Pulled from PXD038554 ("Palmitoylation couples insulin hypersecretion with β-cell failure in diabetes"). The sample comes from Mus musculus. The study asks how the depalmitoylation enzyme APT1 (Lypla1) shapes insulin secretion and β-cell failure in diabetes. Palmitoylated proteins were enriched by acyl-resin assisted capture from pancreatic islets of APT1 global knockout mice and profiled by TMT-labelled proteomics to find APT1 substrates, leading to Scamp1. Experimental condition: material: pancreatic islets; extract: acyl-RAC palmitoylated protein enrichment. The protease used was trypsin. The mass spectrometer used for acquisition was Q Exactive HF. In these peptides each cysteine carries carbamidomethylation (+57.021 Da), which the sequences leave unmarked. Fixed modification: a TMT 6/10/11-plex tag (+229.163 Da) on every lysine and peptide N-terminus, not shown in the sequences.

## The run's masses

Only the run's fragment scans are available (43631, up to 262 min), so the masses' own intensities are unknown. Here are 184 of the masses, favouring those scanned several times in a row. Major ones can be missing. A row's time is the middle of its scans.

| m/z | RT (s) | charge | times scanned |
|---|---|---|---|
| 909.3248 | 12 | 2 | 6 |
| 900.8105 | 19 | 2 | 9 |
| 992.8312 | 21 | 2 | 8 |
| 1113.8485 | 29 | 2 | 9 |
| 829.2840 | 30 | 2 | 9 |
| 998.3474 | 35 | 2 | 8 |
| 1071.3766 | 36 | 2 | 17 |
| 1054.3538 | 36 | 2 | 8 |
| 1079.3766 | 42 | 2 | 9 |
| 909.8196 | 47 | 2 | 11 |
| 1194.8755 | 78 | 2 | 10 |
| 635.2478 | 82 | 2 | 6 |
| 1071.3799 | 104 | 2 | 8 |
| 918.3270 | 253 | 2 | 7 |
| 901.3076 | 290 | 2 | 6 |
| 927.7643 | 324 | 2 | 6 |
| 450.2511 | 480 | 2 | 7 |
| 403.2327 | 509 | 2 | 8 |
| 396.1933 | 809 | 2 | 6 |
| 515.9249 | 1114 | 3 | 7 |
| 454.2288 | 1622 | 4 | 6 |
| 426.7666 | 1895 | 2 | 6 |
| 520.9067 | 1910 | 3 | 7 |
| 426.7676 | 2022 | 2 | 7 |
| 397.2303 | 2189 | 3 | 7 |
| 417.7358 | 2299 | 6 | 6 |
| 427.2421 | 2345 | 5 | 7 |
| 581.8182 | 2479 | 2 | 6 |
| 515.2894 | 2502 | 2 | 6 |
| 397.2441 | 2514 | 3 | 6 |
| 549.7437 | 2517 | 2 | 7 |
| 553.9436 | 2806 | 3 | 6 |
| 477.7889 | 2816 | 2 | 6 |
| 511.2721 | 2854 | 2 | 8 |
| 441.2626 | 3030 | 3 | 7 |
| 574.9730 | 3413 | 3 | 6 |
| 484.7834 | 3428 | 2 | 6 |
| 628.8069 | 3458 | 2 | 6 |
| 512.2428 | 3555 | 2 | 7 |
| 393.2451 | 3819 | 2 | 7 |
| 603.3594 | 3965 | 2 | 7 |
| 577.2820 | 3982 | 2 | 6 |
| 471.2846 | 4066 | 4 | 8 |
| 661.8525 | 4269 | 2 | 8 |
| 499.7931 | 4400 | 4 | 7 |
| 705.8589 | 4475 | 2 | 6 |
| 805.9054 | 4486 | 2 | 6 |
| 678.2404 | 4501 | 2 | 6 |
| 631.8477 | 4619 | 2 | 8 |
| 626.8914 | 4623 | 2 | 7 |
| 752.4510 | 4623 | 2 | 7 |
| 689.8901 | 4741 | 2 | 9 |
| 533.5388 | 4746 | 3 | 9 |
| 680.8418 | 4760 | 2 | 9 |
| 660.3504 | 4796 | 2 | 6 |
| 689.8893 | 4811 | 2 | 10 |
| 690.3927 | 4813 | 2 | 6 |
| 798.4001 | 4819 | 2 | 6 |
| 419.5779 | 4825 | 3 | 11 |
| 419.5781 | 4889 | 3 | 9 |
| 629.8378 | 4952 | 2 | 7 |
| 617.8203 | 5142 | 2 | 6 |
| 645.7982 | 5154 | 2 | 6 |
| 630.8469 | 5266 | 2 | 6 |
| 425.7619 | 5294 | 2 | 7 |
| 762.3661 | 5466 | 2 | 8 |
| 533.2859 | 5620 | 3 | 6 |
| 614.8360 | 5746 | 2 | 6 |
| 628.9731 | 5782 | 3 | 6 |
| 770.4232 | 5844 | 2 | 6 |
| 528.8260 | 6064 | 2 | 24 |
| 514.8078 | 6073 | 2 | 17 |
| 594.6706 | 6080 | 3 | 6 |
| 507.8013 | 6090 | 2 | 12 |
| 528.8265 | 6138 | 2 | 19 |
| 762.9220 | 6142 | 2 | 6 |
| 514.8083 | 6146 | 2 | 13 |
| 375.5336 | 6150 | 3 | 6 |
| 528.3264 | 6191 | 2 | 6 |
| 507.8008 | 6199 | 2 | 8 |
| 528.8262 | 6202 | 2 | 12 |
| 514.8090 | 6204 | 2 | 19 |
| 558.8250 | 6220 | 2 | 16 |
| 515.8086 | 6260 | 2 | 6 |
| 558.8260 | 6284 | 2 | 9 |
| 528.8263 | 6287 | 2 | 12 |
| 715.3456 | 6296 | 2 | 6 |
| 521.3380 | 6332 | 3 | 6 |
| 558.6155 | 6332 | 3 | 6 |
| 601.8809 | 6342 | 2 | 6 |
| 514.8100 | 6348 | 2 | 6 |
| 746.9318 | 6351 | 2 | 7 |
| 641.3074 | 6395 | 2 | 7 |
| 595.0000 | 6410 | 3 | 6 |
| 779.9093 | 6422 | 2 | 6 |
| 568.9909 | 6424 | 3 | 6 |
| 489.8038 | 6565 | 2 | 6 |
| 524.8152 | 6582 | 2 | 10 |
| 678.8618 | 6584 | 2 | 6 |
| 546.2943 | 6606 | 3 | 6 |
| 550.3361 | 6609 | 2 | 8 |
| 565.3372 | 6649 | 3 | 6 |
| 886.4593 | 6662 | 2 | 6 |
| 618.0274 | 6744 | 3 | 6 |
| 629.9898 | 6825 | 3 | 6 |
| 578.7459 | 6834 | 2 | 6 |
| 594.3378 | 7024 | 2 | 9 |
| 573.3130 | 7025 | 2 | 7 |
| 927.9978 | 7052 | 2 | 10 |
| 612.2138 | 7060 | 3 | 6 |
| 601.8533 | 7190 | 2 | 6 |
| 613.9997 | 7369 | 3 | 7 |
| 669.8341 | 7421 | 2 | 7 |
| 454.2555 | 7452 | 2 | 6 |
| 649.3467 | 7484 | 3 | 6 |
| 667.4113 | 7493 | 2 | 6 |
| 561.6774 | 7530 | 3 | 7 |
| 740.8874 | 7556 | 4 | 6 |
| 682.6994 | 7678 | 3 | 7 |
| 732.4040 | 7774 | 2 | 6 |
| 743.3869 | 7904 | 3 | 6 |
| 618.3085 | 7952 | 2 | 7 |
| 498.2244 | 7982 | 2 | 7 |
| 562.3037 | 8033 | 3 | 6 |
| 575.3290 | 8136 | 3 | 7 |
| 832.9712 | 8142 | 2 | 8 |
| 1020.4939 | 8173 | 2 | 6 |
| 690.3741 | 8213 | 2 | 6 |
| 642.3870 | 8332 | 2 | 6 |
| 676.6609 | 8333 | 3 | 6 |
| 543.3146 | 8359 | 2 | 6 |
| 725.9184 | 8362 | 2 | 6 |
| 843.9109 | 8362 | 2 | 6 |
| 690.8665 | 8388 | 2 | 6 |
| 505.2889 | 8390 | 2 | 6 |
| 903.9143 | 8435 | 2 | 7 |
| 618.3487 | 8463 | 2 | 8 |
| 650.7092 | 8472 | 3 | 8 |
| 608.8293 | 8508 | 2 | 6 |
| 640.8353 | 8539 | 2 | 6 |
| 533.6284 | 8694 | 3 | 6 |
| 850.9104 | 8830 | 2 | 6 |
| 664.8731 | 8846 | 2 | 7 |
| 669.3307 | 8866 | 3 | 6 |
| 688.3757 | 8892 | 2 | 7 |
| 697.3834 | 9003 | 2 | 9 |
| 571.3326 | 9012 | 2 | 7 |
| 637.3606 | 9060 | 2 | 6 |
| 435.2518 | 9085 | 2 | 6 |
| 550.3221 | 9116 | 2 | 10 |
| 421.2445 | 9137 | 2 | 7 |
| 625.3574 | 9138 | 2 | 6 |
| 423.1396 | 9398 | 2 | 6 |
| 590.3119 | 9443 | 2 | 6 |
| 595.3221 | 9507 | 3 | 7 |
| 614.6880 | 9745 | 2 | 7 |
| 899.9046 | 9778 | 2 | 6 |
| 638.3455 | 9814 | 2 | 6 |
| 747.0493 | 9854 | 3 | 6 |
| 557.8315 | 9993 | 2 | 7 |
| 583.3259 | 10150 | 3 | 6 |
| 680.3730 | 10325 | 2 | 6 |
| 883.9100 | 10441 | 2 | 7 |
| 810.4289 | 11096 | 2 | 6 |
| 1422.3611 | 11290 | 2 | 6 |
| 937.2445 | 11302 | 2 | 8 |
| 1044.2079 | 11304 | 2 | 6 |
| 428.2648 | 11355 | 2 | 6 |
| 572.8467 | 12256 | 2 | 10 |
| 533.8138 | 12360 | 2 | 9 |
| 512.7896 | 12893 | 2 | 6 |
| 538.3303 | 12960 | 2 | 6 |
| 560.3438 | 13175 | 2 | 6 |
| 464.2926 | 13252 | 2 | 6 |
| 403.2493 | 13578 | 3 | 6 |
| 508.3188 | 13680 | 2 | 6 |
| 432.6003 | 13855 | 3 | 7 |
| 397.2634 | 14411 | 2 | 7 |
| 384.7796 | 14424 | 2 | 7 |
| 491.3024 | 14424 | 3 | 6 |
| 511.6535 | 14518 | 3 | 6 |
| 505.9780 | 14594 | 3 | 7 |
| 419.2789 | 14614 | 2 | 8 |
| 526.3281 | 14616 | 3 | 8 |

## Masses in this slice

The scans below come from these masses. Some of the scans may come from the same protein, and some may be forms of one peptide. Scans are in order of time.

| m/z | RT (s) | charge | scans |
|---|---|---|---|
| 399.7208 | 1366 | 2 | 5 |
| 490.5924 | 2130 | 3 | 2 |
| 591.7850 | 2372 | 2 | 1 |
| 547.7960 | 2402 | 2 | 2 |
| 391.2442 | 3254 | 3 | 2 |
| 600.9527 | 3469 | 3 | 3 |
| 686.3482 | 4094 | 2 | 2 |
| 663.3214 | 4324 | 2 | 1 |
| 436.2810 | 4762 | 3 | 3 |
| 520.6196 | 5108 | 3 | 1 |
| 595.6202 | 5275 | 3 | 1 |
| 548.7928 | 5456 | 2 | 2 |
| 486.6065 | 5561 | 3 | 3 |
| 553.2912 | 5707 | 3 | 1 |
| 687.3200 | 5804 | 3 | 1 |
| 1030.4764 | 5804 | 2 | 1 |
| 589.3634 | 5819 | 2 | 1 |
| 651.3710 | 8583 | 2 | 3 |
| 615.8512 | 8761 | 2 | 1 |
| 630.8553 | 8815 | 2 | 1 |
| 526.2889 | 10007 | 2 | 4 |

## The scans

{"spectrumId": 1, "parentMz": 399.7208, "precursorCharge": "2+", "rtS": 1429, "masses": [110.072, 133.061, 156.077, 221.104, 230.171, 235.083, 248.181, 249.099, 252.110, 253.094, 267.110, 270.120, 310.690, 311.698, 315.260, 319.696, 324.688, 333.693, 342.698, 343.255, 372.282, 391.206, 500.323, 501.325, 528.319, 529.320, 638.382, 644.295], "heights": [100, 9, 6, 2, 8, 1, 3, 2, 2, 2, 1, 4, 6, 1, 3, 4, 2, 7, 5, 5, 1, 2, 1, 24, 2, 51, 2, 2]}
Best candidate: unknown

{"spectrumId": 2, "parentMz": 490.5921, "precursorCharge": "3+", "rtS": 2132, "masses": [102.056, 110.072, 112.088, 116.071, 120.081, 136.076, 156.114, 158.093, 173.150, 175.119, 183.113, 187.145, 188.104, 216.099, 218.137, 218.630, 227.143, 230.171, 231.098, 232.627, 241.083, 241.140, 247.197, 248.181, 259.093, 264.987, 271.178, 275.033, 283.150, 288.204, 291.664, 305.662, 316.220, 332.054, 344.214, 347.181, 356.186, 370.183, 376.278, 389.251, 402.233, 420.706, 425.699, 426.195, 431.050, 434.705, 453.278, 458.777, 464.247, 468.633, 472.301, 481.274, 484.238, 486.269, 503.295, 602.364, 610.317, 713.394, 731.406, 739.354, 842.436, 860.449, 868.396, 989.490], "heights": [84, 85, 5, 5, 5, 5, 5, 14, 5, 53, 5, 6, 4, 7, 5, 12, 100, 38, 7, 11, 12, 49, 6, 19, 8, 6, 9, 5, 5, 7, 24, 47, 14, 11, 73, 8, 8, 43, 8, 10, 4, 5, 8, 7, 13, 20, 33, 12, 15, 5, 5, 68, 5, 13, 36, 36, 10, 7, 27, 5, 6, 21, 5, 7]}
Best candidate: NHEEEVNTLR (almost certain, 99%)
Source protein: Keratin, type I cuticular Ha1 (Krt31, Q61765) (or a close relative), a common contaminant
Labelled peaks:
* 102.06 = Imm-E
* 110.07 = Imm-H
* 112.09 = Imm-R-NH3
* 158.09 = y1-NH3
* 175.12 = y1
* 188.10 = NT-CO internal
* 216.10 = NT internal
* 230.17 = whole tag
* 231.10 = EE-CO internal
* 232.63 = b2-NH3²⁺
* 241.08 = EE-H2O internal
* 241.14 = b2²⁺
* 259.09 = EE internal
* 271.18 = y2-NH3
* 288.20 = y2
* 305.66 = b3²⁺
* 316.22 = a1
* 344.21 = b1
* 370.18 = b4²⁺
* 389.25 = y3
* 425.70 = b5-H2O²⁺
* 426.20 = b5-NH3²⁺
* 434.71 = b5²⁺
* 453.28 = a2
* 464.25 = b2-NH3
* 481.27 = b2
* 484.24 = b6²⁺
* 486.27 = y4-NH3
* 503.30 = y4
* 602.36 = y5
* 610.32 = b3
* 713.39 = y6-H2O
* 731.41 = y6
* 739.35 = b4
* 842.44 = y7-H2O
* 860.45 = y7
* 868.40 = b5
* 989.49 = y8

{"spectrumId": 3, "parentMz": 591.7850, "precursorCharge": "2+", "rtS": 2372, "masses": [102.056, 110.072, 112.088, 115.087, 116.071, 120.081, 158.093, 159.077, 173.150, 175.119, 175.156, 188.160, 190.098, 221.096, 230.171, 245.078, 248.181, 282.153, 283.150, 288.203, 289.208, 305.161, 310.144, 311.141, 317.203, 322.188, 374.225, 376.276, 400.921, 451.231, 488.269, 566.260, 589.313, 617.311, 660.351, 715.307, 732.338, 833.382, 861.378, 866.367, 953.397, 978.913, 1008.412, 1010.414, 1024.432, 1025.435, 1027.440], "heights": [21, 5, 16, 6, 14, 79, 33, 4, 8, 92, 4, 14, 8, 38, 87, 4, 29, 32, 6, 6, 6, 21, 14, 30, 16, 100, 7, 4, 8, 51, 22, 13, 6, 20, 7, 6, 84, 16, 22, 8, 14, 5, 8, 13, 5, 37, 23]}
Best candidate: SGNEDEFR (almost certain, 99%)
Source protein: Pancreatic alpha-amylase 2a5 (Amy2a5, P00688) (or a close relative)
Labelled peaks:
* 102.06 = Imm-E
* 112.09 = Imm-R-NH3
* 120.08 = Imm-F
* 158.09 = y1-NH3
* 175.12 = y1
* 230.17 = whole tag
* 245.08 = ED internal
* 289.21 = a1
* 305.16 = y2-NH3
* 317.20 = b1
* 322.19 = y2
* 374.23 = b2
* 451.23 = y3
* 488.27 = b3
* 566.26 = y4
* 589.31 = a4
* 617.31 = b4
* 715.31 = b5-NH3
* 732.34 = b5
* 833.38 = a6
* 861.38 = b6
* 866.37 = y7

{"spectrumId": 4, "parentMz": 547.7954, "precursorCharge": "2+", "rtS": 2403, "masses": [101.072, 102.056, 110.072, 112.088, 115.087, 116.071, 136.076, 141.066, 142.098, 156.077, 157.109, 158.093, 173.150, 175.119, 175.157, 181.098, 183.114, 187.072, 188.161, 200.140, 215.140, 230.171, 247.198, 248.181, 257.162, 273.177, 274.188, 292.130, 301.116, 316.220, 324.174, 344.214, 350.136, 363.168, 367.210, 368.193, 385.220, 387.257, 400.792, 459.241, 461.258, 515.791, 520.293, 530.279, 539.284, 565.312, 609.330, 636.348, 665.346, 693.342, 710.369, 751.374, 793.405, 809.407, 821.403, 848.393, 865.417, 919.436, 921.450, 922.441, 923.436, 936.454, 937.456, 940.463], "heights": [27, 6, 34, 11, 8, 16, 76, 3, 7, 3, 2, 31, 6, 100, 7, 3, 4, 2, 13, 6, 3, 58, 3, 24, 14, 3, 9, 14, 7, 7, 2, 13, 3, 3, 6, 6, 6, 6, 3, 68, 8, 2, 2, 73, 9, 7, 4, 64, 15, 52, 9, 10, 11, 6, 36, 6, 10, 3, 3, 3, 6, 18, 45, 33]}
Best candidate: NDAYQVR (almost certain, 99%)
Source protein: Pancreatic alpha-amylase 2a5 (Amy2a5, P00688)
Labelled peaks:
* 101.07 = Imm-Q
* 112.09 = Imm-R-NH3
* 136.08 = Imm-Y
* 157.11 = y1-H2O
* 158.09 = y1-NH3
* 175.12 = y1
* 187.07 = DA internal
* 230.17 = whole tag
* 257.16 = y2-NH3
* 274.19 = y2
* 292.13 = YQ internal
* 316.22 = a1
* 344.21 = b1
* 350.14 = DAY internal
* 363.17 = AYQ internal
* 385.22 = y3-NH3
* 459.24 = b2
* 530.28 = b3
* 539.28 = p-NH3²⁺
* 565.31 = y4
* 636.35 = y5
* 665.35 = a4
* 693.34 = b4
* 751.37 = y6
* 793.41 = a5
* 821.40 = b5

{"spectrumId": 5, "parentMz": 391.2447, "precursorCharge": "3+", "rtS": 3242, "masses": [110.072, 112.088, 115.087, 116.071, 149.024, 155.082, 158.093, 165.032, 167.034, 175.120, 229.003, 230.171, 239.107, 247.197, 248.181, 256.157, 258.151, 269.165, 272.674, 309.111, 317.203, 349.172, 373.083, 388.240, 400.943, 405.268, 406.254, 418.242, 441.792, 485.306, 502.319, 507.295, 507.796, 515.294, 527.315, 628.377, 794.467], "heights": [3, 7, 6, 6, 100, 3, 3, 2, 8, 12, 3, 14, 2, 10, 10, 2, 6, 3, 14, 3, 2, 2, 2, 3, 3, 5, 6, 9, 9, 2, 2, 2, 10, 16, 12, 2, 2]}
Best candidate: SARLPGVSR (almost certain, 99%)
Labelled peaks:
* 112.09 = Imm-R-NH3
* 158.09 = y1-NH3
* 175.12 = y1
* 230.17 = whole tag
* 258.15 = y5²⁺
* 272.67 = b3²⁺
* 317.20 = b1
* 388.24 = b2
* 406.25 = b6²⁺
* 418.24 = y4
* 515.29 = y5
* 527.32 = b3-NH3
* 628.38 = y6
* 794.47 = b6-NH3

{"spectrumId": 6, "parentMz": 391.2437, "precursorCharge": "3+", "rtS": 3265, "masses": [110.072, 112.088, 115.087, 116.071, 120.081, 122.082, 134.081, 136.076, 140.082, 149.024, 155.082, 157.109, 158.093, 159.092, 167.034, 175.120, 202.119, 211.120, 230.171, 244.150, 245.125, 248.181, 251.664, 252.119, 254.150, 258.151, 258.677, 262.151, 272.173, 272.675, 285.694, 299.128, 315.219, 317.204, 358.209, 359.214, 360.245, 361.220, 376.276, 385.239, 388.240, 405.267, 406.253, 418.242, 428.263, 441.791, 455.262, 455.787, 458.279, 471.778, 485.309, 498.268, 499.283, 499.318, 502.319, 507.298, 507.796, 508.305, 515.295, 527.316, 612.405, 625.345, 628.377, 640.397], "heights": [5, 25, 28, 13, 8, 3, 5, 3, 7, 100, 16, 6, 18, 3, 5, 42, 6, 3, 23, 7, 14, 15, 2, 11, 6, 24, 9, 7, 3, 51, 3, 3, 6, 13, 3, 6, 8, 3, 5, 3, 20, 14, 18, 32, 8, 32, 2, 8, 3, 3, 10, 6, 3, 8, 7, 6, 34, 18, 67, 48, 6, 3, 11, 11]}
The same precursor as scan 5 and at about the same time. The peaks in common include scan 5's b2, b3²⁺, b6²⁺, y1, y4, y5, y5²⁺ and y6.
Best candidate: SARLPGVSR (almost certain, 99%)
Labelled peaks:
* 112.09 = Imm-R-NH3
* 155.08 = PG internal
* 157.11 = y1-H2O
* 158.09 = y1-NH3
* 175.12 = y1
* 230.17 = whole tag
* 245.13 = y2-NH3
* 254.15 = PGV internal
* 258.15 = y5²⁺
* 262.15 = y2
* 272.68 = b3²⁺
* 317.20 = b1
* 360.25 = a2
* 361.22 = y3
* 385.24 = p-H2O³⁺
* 388.24 = b2
* 406.25 = b6²⁺
* 418.24 = y4
* 428.26 = y8²⁺
* 455.79 = b7²⁺
* 498.27 = y5-NH3
* 515.30 = y5
* 527.32 = b3-NH3
* 628.38 = y6
* 640.40 = b4-NH3

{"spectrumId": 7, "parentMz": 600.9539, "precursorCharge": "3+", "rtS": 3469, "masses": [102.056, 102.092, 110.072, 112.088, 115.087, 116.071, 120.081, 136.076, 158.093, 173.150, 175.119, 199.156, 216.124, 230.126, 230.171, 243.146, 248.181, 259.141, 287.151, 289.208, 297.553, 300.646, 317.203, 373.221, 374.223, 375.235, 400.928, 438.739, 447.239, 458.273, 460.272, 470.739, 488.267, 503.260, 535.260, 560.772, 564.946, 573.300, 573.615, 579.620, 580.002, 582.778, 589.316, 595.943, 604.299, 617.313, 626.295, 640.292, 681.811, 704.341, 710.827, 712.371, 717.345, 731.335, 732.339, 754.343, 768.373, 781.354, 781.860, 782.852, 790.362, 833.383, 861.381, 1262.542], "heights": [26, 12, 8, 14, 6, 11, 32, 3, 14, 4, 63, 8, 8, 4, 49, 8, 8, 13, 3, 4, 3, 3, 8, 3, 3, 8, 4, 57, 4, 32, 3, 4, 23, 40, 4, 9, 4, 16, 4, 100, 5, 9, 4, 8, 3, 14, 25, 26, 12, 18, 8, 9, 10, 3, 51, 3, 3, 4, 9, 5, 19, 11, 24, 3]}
Against scan 3, the neutral mass is about 618.28 Da heavier. The peaks in common include scan 3's b1, b2, b3, b4, b5, b6 and y1.
Best candidate: SGNEDEFRDM[Oxidation]VTR (almost certain, 99%)
Source protein: Pancreatic alpha-amylase 2a5 (Amy2a5, P00688)
Labelled peaks:
* 102.06 = Imm-E
* 112.09 = Imm-R-NH3
* 120.08 = Imm-F
* 158.09 = y1-NH3
* 175.12 = y1
* 230.17 = whole tag
* 259.14 = y2-NH3
* 289.21 = a1
* 317.20 = b1
* 374.22 = b2
* 375.24 = y3
* 438.74 = y7-CH4SO²⁺
* 458.27 = y4-CH4SO
* 460.27 = a3
* 470.74 = y7²⁺
* 488.27 = b3
* 503.26 = y8-CH4SO²⁺
* 535.26 = y8²⁺
* 573.30 = y5-CH4SO
* 579.62 = p-CH4SO³⁺
* 582.78 = b8²⁺
* 589.32 = a4
* 617.31 = b4
* 640.29 = b9²⁺
* 704.34 = a5
* 732.34 = b5
* 754.34 = b11-H2O²⁺
* 833.38 = a6
* 861.38 = b6
* 1262.54 = b9-NH3

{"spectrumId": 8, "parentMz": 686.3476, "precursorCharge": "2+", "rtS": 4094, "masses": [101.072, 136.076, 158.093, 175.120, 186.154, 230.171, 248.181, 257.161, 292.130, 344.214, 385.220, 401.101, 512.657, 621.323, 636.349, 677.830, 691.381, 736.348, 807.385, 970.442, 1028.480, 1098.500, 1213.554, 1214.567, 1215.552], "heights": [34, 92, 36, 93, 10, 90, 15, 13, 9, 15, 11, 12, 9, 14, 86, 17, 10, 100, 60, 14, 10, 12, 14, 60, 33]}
Against scan 4, the neutral mass is about 277.10 Da heavier. Recurring here: that scan's b1, y1 and y5. Moved by the same mass: scan 4's b2 to 736.35 (b4 here), b3 to 807.39 (b5 here), b4 to 970.44 (b6 here), b5 to 1098.50 (b7 here), y6 to 1028.48 (y8 here).
Best candidate: NYNDAYQVR (almost certain, 99%)
Source protein: Pancreatic alpha-amylase 2a5 (Amy2a5, P00688)
Labelled peaks:
* 101.07 = Imm-Q
* 136.08 = Imm-Y
* 158.09 = y1-NH3
* 175.12 = y1
* 230.17 = whole tag
* 257.16 = y2-NH3
* 292.13 = YQ internal
* 344.21 = b1
* 385.22 = y3-NH3
* 621.32 = b3
* 636.35 = y5
* 677.83 = p-NH3²⁺
* 736.35 = b4
* 807.39 = b5
* 970.44 = b6
* 1028.48 = y8
* 1098.50 = b7

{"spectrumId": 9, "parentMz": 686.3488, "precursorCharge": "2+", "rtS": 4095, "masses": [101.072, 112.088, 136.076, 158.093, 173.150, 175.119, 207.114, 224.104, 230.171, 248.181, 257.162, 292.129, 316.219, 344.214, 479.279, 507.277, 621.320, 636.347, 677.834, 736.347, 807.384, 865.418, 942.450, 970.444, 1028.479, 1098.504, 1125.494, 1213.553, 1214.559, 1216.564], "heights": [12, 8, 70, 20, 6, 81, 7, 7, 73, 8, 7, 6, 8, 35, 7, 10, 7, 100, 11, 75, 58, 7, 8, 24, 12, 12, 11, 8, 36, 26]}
The same precursor as scan 8 and at about the same time. Shared peaks include scan 8's b3, b4, b5, b6, b7, y1, y5 and y8.
Best candidate: NYNDAYQVR (almost certain, 99%)
Source protein: Pancreatic alpha-amylase 2a5 (Amy2a5, P00688)
Labelled peaks:
* 101.07 = Imm-Q
* 112.09 = Imm-R-NH3
* 136.08 = Imm-Y
* 158.09 = y1-NH3
* 175.12 = y1
* 230.17 = whole tag
* 257.16 = y2-NH3
* 292.13 = YQ internal
* 316.22 = a1
* 344.21 = b1
* 479.28 = a2
* 507.28 = b2
* 621.32 = b3
* 636.35 = y5
* 677.83 = p-NH3²⁺
* 736.35 = b4
* 807.38 = b5
* 865.42 = y7
* 942.45 = a6
* 970.44 = b6
* 1028.48 = y8
* 1098.50 = b7

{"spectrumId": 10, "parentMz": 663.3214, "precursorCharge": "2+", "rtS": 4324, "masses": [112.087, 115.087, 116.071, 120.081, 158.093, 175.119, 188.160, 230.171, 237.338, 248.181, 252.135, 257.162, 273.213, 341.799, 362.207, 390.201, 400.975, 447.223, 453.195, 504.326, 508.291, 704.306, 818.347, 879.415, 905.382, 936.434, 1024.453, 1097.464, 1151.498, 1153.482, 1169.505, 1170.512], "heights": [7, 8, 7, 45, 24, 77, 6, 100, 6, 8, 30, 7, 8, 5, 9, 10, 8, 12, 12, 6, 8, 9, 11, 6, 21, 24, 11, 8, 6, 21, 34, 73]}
Best candidate: CGPCNSFVR (almost certain, 99%)
Source protein: Keratin, type I cuticular Ha1 (Krt31, Q61765) (or a close relative), a common contaminant
Labelled peaks:
* 112.09 = Imm-R-NH3
* 120.08 = Imm-F
* 158.09 = y1-NH3
* 175.12 = y1
* 230.17 = whole tag
* 257.16 = y2-NH3
* 362.21 = a1
* 390.20 = b1
* 447.22 = b2
* 508.29 = y4
* 704.31 = b4
* 818.35 = b5
* 879.42 = y7
* 905.38 = b6
* 936.43 = y8

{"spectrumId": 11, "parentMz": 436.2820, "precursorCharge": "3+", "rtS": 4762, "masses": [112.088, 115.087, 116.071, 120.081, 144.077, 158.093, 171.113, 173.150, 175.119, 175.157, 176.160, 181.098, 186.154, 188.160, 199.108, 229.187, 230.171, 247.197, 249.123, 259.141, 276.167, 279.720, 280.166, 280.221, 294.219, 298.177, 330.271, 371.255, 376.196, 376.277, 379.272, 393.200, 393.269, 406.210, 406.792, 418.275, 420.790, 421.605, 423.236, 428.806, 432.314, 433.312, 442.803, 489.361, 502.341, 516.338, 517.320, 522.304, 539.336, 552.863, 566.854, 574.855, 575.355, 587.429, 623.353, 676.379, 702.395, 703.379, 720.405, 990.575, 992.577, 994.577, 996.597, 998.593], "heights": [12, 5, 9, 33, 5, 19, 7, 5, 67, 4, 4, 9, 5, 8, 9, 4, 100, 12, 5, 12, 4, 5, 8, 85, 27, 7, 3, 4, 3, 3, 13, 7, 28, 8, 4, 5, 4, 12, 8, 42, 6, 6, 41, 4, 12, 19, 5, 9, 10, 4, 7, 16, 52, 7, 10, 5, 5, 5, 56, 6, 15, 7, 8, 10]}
Best candidate: KPTVFTR (almost certain, 99%)
Source protein: Chymotrypsin-like elastase family member 3B (Cela3b, Q9CQ52) (or a close relative)
Labelled peaks:
* 112.09 = Imm-R-NH3
* 120.08 = Imm-F
* 158.09 = y1-NH3
* 175.12 = y1
* 230.17 = whole tag
* 259.14 = y2-NH3
* 276.17 = y2
* 280.17 = PTV-H2O internal
* 294.22 = b1²⁺
* 298.18 = PTV internal
* 393.27 = b3²⁺
* 406.21 = y3-NH3
* 423.24 = y3
* 442.80 = b4²⁺
* 516.34 = b5²⁺
* 522.30 = y4
* 587.43 = b1
* 623.35 = y5
* 702.40 = y6-H2O
* 703.38 = y6-NH3
* 720.41 = y6

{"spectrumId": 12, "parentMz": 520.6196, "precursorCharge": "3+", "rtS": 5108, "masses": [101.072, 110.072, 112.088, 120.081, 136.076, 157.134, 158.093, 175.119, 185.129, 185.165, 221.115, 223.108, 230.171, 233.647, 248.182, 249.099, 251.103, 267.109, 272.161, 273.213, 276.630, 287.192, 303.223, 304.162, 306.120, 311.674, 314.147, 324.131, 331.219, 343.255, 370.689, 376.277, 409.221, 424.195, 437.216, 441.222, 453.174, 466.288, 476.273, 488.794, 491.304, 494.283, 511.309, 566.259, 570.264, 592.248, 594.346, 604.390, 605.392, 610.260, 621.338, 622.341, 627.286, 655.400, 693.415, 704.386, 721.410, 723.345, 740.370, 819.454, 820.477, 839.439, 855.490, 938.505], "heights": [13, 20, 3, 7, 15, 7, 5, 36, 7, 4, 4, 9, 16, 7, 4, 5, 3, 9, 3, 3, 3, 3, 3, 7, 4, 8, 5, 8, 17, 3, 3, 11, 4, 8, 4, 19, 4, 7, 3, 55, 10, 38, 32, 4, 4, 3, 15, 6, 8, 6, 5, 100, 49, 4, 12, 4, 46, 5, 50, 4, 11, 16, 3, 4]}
Best candidate: TYQVVLGEHER (almost certain, 99%)
Source protein: Chymotrypsin-like elastase family member 3B (Cela3b, Q9CQ52)
Labelled peaks:
* 101.07 = Imm-Q
* 110.07 = Imm-H
* 112.09 = Imm-R-NH3
* 136.08 = Imm-Y
* 158.09 = y1-NH3
* 175.12 = y1
* 221.12 = y3²⁺
* 230.17 = whole tag
* 249.10 = EH-H2O internal
* 267.11 = EH internal
* 276.63 = y4-H2O²⁺
* 303.22 = a1
* 304.16 = y2
* 306.12 = GEH-H2O internal
* 314.15 = y5²⁺
* 324.13 = GEH internal
* 331.22 = b1
* 370.69 = y6²⁺
* 424.20 = y3-NH3
* 437.22 = LGEH internal
* 441.22 = y3
* 453.17 = GEHE internal
* 466.29 = a2
* 476.27 = b2-H2O
* 494.28 = b2
* 570.26 = y4
* 594.35 = a3
* 610.26 = y5-NH3
* 622.34 = b3
* 627.29 = y5
* 693.42 = a4
* 704.39 = b4-NH3
* 721.41 = b4
* 723.35 = y6-NH3
* 740.37 = y6
* 820.48 = b5
* 839.44 = y7
* 938.51 = y8

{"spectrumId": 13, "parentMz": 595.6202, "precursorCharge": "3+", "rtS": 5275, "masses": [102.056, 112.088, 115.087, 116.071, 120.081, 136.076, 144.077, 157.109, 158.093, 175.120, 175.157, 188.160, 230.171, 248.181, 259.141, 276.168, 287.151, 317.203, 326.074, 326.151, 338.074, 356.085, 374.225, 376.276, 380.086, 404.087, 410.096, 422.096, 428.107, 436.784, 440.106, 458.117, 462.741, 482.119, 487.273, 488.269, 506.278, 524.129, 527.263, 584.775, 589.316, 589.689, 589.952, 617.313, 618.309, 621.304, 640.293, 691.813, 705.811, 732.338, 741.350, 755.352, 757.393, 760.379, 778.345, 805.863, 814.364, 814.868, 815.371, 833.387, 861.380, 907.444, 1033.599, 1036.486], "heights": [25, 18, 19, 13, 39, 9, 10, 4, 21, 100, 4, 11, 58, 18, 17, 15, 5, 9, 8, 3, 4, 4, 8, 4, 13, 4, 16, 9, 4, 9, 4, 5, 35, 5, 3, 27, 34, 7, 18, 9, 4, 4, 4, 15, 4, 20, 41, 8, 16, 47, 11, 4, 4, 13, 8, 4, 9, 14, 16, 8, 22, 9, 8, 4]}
Compared with scan 7, this peptide measures about 16.00 Da lighter. The peaks in common include scan 7's b1, b2, b3, b4, b5, b6, b9²⁺ and y1. Shifted by that mass, divided by the ion's charge: scan 7's y7²⁺ to 462.74, y8²⁺ to 527.26.
Best candidate: SGNEDEFRDMVTR (almost certain, 99%)
Source protein: Pancreatic alpha-amylase 2a5 (Amy2a5, P00688)
Labelled peaks:
* 102.06 = Imm-E
* 112.09 = Imm-R-NH3
* 120.08 = Imm-F
* 157.11 = y1-H2O
* 158.09 = y1-NH3
* 175.12 = y1
* 230.17 = whole tag
* 259.14 = y2-NH3
* 276.17 = y2
* 317.20 = b1
* 374.23 = b2
* 462.74 = y7²⁺
* 488.27 = b3
* 506.28 = y4
* 527.26 = y8²⁺
* 584.78 = y9²⁺
* 589.32 = a4
* 617.31 = b4
* 621.30 = y5
* 640.29 = b9²⁺
* 705.81 = b10²⁺
* 732.34 = b5
* 755.35 = b11²⁺
* 760.38 = y6-NH3
* 833.39 = a6
* 861.38 = b6
* 907.44 = y7-NH3
* 1036.49 = y8-NH3

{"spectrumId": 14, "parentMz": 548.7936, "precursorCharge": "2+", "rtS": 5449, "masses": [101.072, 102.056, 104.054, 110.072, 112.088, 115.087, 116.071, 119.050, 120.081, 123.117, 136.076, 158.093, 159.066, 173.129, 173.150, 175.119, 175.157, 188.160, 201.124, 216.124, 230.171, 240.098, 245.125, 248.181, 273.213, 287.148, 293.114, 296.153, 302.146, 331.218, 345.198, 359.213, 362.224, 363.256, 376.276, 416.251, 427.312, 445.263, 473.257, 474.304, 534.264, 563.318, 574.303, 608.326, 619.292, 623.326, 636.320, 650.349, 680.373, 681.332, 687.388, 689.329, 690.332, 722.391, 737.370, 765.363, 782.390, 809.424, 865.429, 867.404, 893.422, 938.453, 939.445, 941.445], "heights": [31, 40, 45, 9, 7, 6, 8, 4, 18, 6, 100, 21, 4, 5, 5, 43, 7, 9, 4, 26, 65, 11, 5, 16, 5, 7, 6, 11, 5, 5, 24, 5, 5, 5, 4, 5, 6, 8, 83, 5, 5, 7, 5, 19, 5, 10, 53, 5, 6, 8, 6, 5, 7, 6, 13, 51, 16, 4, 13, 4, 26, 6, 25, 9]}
Best candidate: WFSQGSR (about even, 40%)
Source protein: Pancreatic alpha-amylase 2a5 (Amy2a5, P00688) (or a close relative), if the peptide is right
Labelled peaks:
* 101.07 = Imm-Q
* 112.09 = Imm-R-NH3
* 120.08 = Imm-F
* 158.09 = y1-NH3
* 175.12 = y1
* 230.17 = whole tag
* 245.13 = y2-NH3
* 302.15 = y3-NH3
* 416.25 = b1
* 534.26 = y5
* 563.32 = b2
* 650.35 = b3
* 681.33 = y6

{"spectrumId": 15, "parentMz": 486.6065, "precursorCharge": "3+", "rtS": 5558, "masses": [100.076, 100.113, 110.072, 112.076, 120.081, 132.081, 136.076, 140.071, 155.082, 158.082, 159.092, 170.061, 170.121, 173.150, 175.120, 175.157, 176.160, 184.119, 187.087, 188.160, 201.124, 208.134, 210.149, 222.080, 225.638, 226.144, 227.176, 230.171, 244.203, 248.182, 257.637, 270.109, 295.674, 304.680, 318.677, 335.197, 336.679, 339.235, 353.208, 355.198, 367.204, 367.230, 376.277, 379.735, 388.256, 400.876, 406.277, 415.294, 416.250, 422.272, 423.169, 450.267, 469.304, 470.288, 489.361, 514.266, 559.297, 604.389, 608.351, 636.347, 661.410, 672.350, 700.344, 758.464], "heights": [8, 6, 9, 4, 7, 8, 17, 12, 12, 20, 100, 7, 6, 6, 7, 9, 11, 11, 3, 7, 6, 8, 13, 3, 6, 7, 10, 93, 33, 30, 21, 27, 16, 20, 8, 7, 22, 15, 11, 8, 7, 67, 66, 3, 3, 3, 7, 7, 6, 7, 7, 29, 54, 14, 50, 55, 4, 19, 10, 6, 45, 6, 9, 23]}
Best candidate: HM[Oxidation]WPGDIK (almost certain, 99%)
Source protein: Pancreatic alpha-amylase 2a5 (Amy2a5, P00688) (or a close relative)
Labelled peaks:
* 110.07 = Imm-H
* 155.08 = PG internal
* 159.09 = Imm-W
* 184.12 = b1²⁺
* 230.17 = whole tag
* 257.64 = b2²⁺
* 270.11 = PGD internal
* 339.24 = a1
* 367.23 = b1
* 376.28 = y1
* 379.74 = y5²⁺
* 450.27 = b2-CH4SO
* 489.36 = y2
* 514.27 = b2
* 604.39 = y3
* 636.35 = b3-CH4SO
* 661.41 = y4
* 672.35 = a3
* 700.34 = b3
* 758.46 = y5

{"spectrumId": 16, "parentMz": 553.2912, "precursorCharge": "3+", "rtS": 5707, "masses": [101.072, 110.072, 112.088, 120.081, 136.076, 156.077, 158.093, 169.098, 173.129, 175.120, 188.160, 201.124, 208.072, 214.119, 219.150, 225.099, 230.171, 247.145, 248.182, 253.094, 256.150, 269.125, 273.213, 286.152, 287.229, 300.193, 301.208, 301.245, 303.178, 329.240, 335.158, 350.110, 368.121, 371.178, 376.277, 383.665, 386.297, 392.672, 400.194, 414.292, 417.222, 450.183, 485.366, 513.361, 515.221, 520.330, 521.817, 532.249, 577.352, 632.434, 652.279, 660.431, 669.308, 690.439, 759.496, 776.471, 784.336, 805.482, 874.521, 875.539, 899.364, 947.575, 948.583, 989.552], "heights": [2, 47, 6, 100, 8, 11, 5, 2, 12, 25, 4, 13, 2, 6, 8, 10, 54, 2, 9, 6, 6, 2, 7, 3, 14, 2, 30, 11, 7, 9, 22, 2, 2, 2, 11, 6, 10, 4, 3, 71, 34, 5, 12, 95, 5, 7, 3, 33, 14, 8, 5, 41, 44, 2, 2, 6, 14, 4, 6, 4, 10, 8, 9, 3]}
Best candidate: ALVFVDN[Deamidated]HDNQR (almost certain, 99%)
Source protein: Pancreatic alpha-amylase 2a5 (Amy2a5, P00688) (or a close relative)
Labelled peaks:
* 101.07 = Imm-Q
* 110.07 = Imm-H
* 112.09 = Imm-R-NH3
* 120.08 = Imm-F
* 158.09 = y1-NH3
* 175.12 = y1
* 219.15 = VF-CO internal
* 225.10 = N[Deamidated]H-CO internal
* 230.17 = whole tag
* 247.15 = VF internal
* 253.09 = N[Deamidated]H internal
* 273.21 = a1
* 286.15 = y2-NH3
* 301.21 = b1
* 303.18 = y2
* 335.16 = y5²⁺
* 368.12 = DN[Deamidated]H internal
* 383.67 = y6-H2O²⁺
* 386.30 = a2
* 392.67 = y6²⁺
* 400.19 = y3-NH3
* 414.29 = b2
* 417.22 = y3
* 450.18 = y7²⁺
* 485.37 = a3
* 513.36 = b3
* 515.22 = y4-NH3
* 532.25 = y4
* 632.43 = a4
* 652.28 = y5-NH3
* 660.43 = b4
* 669.31 = y5
* 759.50 = b5
* 784.34 = y6
* 874.52 = b6
* 899.36 = y7
* 989.55 = b7

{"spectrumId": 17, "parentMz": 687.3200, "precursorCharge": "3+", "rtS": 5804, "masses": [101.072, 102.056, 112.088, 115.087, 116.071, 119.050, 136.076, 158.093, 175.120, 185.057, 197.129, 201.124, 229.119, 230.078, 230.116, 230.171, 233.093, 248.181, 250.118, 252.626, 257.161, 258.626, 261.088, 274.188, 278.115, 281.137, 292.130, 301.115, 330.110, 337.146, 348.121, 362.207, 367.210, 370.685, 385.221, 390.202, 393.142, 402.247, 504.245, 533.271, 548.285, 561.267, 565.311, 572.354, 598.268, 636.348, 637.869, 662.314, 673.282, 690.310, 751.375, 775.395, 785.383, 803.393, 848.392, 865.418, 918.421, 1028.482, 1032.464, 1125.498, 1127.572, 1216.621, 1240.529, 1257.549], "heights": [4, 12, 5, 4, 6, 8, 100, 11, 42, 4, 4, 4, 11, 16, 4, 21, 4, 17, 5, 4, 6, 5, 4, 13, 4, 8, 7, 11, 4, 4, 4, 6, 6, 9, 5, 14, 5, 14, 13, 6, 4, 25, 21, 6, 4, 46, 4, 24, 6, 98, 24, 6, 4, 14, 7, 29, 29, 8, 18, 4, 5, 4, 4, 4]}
Against scan 9, the neutral mass is about 688.26 Da heavier. Shared peaks include scan 9's y1, y5, y7 and y8. Moved by the same mass: scan 9's b1 to 1032.46 (b7 here).
Best candidate: CNGEIDNYNDAYQVR (almost certain, 99%)
Source protein: Pancreatic alpha-amylase 2a5 (Amy2a5, P00688)
Labelled peaks:
* 101.07 = Imm-Q
* 102.06 = Imm-E
* 112.09 = Imm-R-NH3
* 136.08 = Imm-Y
* 158.09 = y1-NH3
* 175.12 = y1
* 201.12 = ID-CO internal
* 229.12 = ID internal
* 230.08 = DN internal
* 230.17 = whole tag
* 250.12 = NY-CO internal
* 257.16 = y2-NH3
* 274.19 = y2
* 278.12 = NY internal
* 292.13 = YQ internal
* 301.12 = NGE internal
* 362.21 = a1
* 385.22 = y3-NH3
* 390.20 = b1
* 393.14 = DNY internal
* 402.25 = y3
* 504.25 = b2
* 533.27 = a3
* 548.29 = y4-NH3
* 561.27 = b3
* 565.31 = y4
* 636.35 = y5
* 662.31 = a4
* 673.28 = b4-NH3
* 690.31 = b4
* 751.38 = y6
* 775.40 = a5
* 785.38 = b5-H2O
* 803.39 = b5
* 848.39 = y7-NH3
* 865.42 = y7
* 918.42 = b6
* 1028.48 = y8
* 1032.46 = b7
* 1125.50 = y9-NH3
* 1240.53 = y10-NH3
* 1257.55 = y10

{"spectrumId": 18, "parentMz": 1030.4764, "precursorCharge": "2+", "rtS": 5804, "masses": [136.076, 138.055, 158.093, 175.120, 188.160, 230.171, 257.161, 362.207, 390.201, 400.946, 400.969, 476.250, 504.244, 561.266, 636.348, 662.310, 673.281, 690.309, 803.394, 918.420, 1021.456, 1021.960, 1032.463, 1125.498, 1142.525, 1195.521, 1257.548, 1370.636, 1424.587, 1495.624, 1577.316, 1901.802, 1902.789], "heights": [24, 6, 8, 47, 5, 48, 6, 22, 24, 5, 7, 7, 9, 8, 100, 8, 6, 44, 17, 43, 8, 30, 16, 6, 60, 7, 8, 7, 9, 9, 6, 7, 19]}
Same neutral mass as scan 17, in a different charge state and at about the same time. Shared peaks include scan 17's b3, b4, b5, b6, b7, y1, y5 and y10.
Best candidate: CNGEIDNYNDAYQVR (almost certain, 99%)
Source protein: Pancreatic alpha-amylase 2a5 (Amy2a5, P00688)
Labelled peaks:
* 136.08 = Imm-Y
* 158.09 = y1-NH3
* 175.12 = y1
* 230.17 = whole tag
* 257.16 = y2-NH3
* 362.21 = a1
* 390.20 = b1
* 476.25 = a2
* 504.24 = b2
* 561.27 = b3
* 636.35 = y5
* 662.31 = a4
* 673.28 = b4-NH3
* 690.31 = b4
* 803.39 = b5
* 918.42 = b6
* 1021.96 = p-NH3²⁺
* 1032.46 = b7
* 1125.50 = y9-NH3
* 1142.53 = y9
* 1195.52 = b8
* 1257.55 = y10
* 1370.64 = y11
* 1424.59 = b10
* 1495.62 = b11

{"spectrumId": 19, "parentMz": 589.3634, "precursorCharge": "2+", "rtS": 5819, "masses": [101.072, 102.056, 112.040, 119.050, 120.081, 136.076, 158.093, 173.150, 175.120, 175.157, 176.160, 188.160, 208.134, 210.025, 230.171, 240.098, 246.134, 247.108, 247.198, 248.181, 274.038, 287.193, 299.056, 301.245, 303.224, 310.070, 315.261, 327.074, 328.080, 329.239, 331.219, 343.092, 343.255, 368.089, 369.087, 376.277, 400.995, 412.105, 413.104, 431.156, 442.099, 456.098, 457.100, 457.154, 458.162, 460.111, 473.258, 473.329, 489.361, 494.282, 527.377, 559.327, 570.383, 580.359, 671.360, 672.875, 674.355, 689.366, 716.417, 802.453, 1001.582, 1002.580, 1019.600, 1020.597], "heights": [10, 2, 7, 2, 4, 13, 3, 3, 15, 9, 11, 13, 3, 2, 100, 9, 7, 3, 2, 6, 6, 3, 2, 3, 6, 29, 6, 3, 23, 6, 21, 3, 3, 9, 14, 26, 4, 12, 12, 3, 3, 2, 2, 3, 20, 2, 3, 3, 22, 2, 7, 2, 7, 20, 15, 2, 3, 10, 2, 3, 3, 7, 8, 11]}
Best candidate: not identified

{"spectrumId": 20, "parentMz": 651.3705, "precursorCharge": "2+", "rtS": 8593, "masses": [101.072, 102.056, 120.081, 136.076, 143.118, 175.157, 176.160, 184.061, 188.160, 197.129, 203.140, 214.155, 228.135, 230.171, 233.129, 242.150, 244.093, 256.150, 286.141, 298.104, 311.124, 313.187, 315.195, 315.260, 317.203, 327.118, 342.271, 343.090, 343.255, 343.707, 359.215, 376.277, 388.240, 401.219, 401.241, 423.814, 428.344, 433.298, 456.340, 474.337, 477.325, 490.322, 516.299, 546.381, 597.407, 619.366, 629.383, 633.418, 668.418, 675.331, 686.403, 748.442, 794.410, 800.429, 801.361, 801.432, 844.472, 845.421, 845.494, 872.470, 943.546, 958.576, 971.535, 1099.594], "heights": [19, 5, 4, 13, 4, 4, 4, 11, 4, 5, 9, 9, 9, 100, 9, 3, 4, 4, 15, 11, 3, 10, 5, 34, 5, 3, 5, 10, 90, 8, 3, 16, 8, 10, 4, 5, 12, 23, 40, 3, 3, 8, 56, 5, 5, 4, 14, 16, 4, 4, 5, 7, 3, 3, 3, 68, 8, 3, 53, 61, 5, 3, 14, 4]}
Best candidate: SAQLGDAVQLA (almost certain, 99%)
Source protein: Chymotrypsin-like elastase family member 3B (Cela3b, Q9CQ52)
Labelled peaks:
* 101.07 = Imm-Q
* 203.14 = y2
* 230.17 = whole tag
* 244.09 = GDA internal
* 286.14 = LGD internal
* 313.19 = y3-H2O
* 317.20 = b1
* 388.24 = b2
* 516.30 = b3
* 629.38 = b4
* 686.40 = b5
* 801.43 = b6
* 844.47 = a7
* 872.47 = b7
* 943.55 = a8
* 971.54 = b8
* 1099.59 = b9

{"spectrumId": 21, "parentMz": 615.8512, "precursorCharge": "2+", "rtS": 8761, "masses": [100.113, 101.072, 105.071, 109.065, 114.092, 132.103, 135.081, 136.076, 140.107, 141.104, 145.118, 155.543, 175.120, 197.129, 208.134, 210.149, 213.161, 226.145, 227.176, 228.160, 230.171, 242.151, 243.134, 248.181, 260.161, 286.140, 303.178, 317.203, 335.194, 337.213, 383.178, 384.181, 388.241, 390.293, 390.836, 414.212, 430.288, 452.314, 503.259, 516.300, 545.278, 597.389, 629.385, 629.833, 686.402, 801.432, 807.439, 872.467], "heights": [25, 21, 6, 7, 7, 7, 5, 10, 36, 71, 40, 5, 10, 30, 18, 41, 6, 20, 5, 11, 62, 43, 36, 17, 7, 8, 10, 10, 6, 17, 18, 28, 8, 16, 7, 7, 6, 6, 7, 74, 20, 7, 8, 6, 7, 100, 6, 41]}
Compared with scan 20, the neutral mass is about 71.04 Da lighter. Shared peaks include scan 20's b1, b2, b3, b4, b5, b6 and b7. Moved by the same mass: that scan's y2 to 132.10 (y1 here).
Best candidate: SAQLGDAVQL (almost certain, 99%)
Source protein: Chymotrypsin-like elastase family member 3B (Cela3b, Q9CQ52)
Labelled peaks:
* 101.07 = Imm-Q
* 114.09 = y1-H2O
* 132.10 = y1
* 230.17 = whole tag
* 242.15 = y2-H2O
* 243.13 = y2-NH3
* 260.16 = y2
* 286.14 = LGD internal
* 317.20 = b1
* 388.24 = b2
* 516.30 = b3
* 629.39 = b4
* 686.40 = b5
* 801.43 = b6
* 872.47 = b7

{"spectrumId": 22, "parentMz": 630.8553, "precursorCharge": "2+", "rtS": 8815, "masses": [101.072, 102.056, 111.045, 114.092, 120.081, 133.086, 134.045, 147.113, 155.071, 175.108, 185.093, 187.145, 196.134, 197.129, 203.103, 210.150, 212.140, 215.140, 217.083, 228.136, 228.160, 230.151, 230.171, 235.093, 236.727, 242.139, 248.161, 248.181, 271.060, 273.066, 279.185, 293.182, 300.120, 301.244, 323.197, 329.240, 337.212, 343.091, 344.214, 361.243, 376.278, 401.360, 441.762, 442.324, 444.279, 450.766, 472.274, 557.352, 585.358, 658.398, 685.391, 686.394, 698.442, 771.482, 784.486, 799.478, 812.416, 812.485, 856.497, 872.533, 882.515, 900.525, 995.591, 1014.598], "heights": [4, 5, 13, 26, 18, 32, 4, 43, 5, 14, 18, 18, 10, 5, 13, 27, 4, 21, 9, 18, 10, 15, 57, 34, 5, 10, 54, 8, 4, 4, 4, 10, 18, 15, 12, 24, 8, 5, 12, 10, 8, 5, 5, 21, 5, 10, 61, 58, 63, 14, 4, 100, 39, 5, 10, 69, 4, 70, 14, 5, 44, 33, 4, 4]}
Best candidate: NQILNLTTD (almost certain, 99%)
Labelled peaks:
* 101.07 = Imm-Q
* 134.05 = y1
* 217.08 = y2-H2O
* 230.17 = whole tag
* 235.09 = y2
* 344.21 = b1
* 444.28 = a2
* 472.27 = b2
* 585.36 = b3
* 698.44 = b4
* 784.49 = a5
* 812.49 = b5

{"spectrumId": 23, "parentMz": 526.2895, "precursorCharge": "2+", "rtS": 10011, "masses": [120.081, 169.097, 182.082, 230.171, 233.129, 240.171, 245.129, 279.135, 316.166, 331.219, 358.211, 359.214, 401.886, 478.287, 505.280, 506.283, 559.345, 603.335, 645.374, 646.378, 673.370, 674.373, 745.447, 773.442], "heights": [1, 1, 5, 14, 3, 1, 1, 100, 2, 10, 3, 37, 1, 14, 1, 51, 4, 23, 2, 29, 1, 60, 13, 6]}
Best candidate: EFPAVPY (almost certain, 99%)
Source protein: Pancreatic alpha-amylase 2a5 (Amy2a5, P00688)
Labelled peaks:
* 120.08 = Imm-F
* 169.10 = PA internal
* 182.08 = y1
* 230.17 = whole tag
* 245.13 = FP internal
* 279.14 = y2
* 316.17 = FPA internal
* 331.22 = a1
* 359.21 = b1
* 478.29 = a2
* 506.28 = b2
* 603.34 = b3
* 646.38 = a4
* 674.37 = b4
* 745.45 = a5
* 773.44 = b5

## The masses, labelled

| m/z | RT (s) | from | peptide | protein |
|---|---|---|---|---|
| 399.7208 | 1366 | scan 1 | unknown | - |
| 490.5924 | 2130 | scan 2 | NHEEEVNTLR | Krt31 (or a close relative), a contaminant |
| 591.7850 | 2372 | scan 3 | SGNEDEFR | Amy2a5 (or a close relative) |
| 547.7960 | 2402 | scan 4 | NDAYQVR | Amy2a5 |
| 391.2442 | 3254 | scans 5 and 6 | SARLPGVSR | - |
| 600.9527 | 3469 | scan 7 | SGNEDEFRDM[Oxidation]VTR | Amy2a5 |
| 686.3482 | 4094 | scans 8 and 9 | NYNDAYQVR | Amy2a5 |
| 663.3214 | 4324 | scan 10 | CGPCNSFVR | Krt31 (or a close relative), a contaminant |
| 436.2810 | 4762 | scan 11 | KPTVFTR | Cela3b (or a close relative) |
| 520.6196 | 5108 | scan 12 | TYQVVLGEHER | Cela3b |
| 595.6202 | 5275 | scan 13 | SGNEDEFRDMVTR | Amy2a5 |
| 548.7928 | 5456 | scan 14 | WFSQGSR (only a guess) | Amy2a5 (or a close relative), if the peptide is right |
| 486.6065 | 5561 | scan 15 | HM[Oxidation]WPGDIK | Amy2a5 (or a close relative) |
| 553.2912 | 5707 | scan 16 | ALVFVDN[Deamidated]HDNQR | Amy2a5 (or a close relative) |
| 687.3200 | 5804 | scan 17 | CNGEIDNYNDAYQVR | Amy2a5 |
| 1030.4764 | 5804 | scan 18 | CNGEIDNYNDAYQVR | Amy2a5 |
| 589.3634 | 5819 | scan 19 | unknown | - |
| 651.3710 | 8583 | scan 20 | SAQLGDAVQLA | Cela3b |
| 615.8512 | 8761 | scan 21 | SAQLGDAVQL | Cela3b |
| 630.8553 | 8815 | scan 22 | NQILNLTTD | - |
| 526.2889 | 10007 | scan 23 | EFPAVPY | Amy2a5 |

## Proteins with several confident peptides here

- Scans 2 and 10: 2 peptides of Keratin, type I cuticular Ha1 (Krt31, Q61765), a common contaminant. These scans cover residues 193-202 and 408-416 of its 416 residues. 1 of the peptides could also come from a close relative.
- Scans 3, 4, 7, 8, 9, 13, 15, 16, 17, 18 and 23: 8 peptides of Pancreatic alpha-amylase 2a5 (Amy2a5, P00688). These scans cover residues 88-100, 140-146, 156-170, 213-220 and 304-315 of its 508 residues. 3 of the peptides could also come from a close relative. Scan 14 may belong here too.
- Scans 11, 12, 20 and 21: 4 peptides of Chymotrypsin-like elastase family member 3B (Cela3b, Q9CQ52). These scans cover residues 79-89, 131-141 and 248-254 of its 269 residues. 1 of the peptides could also come from a close relative.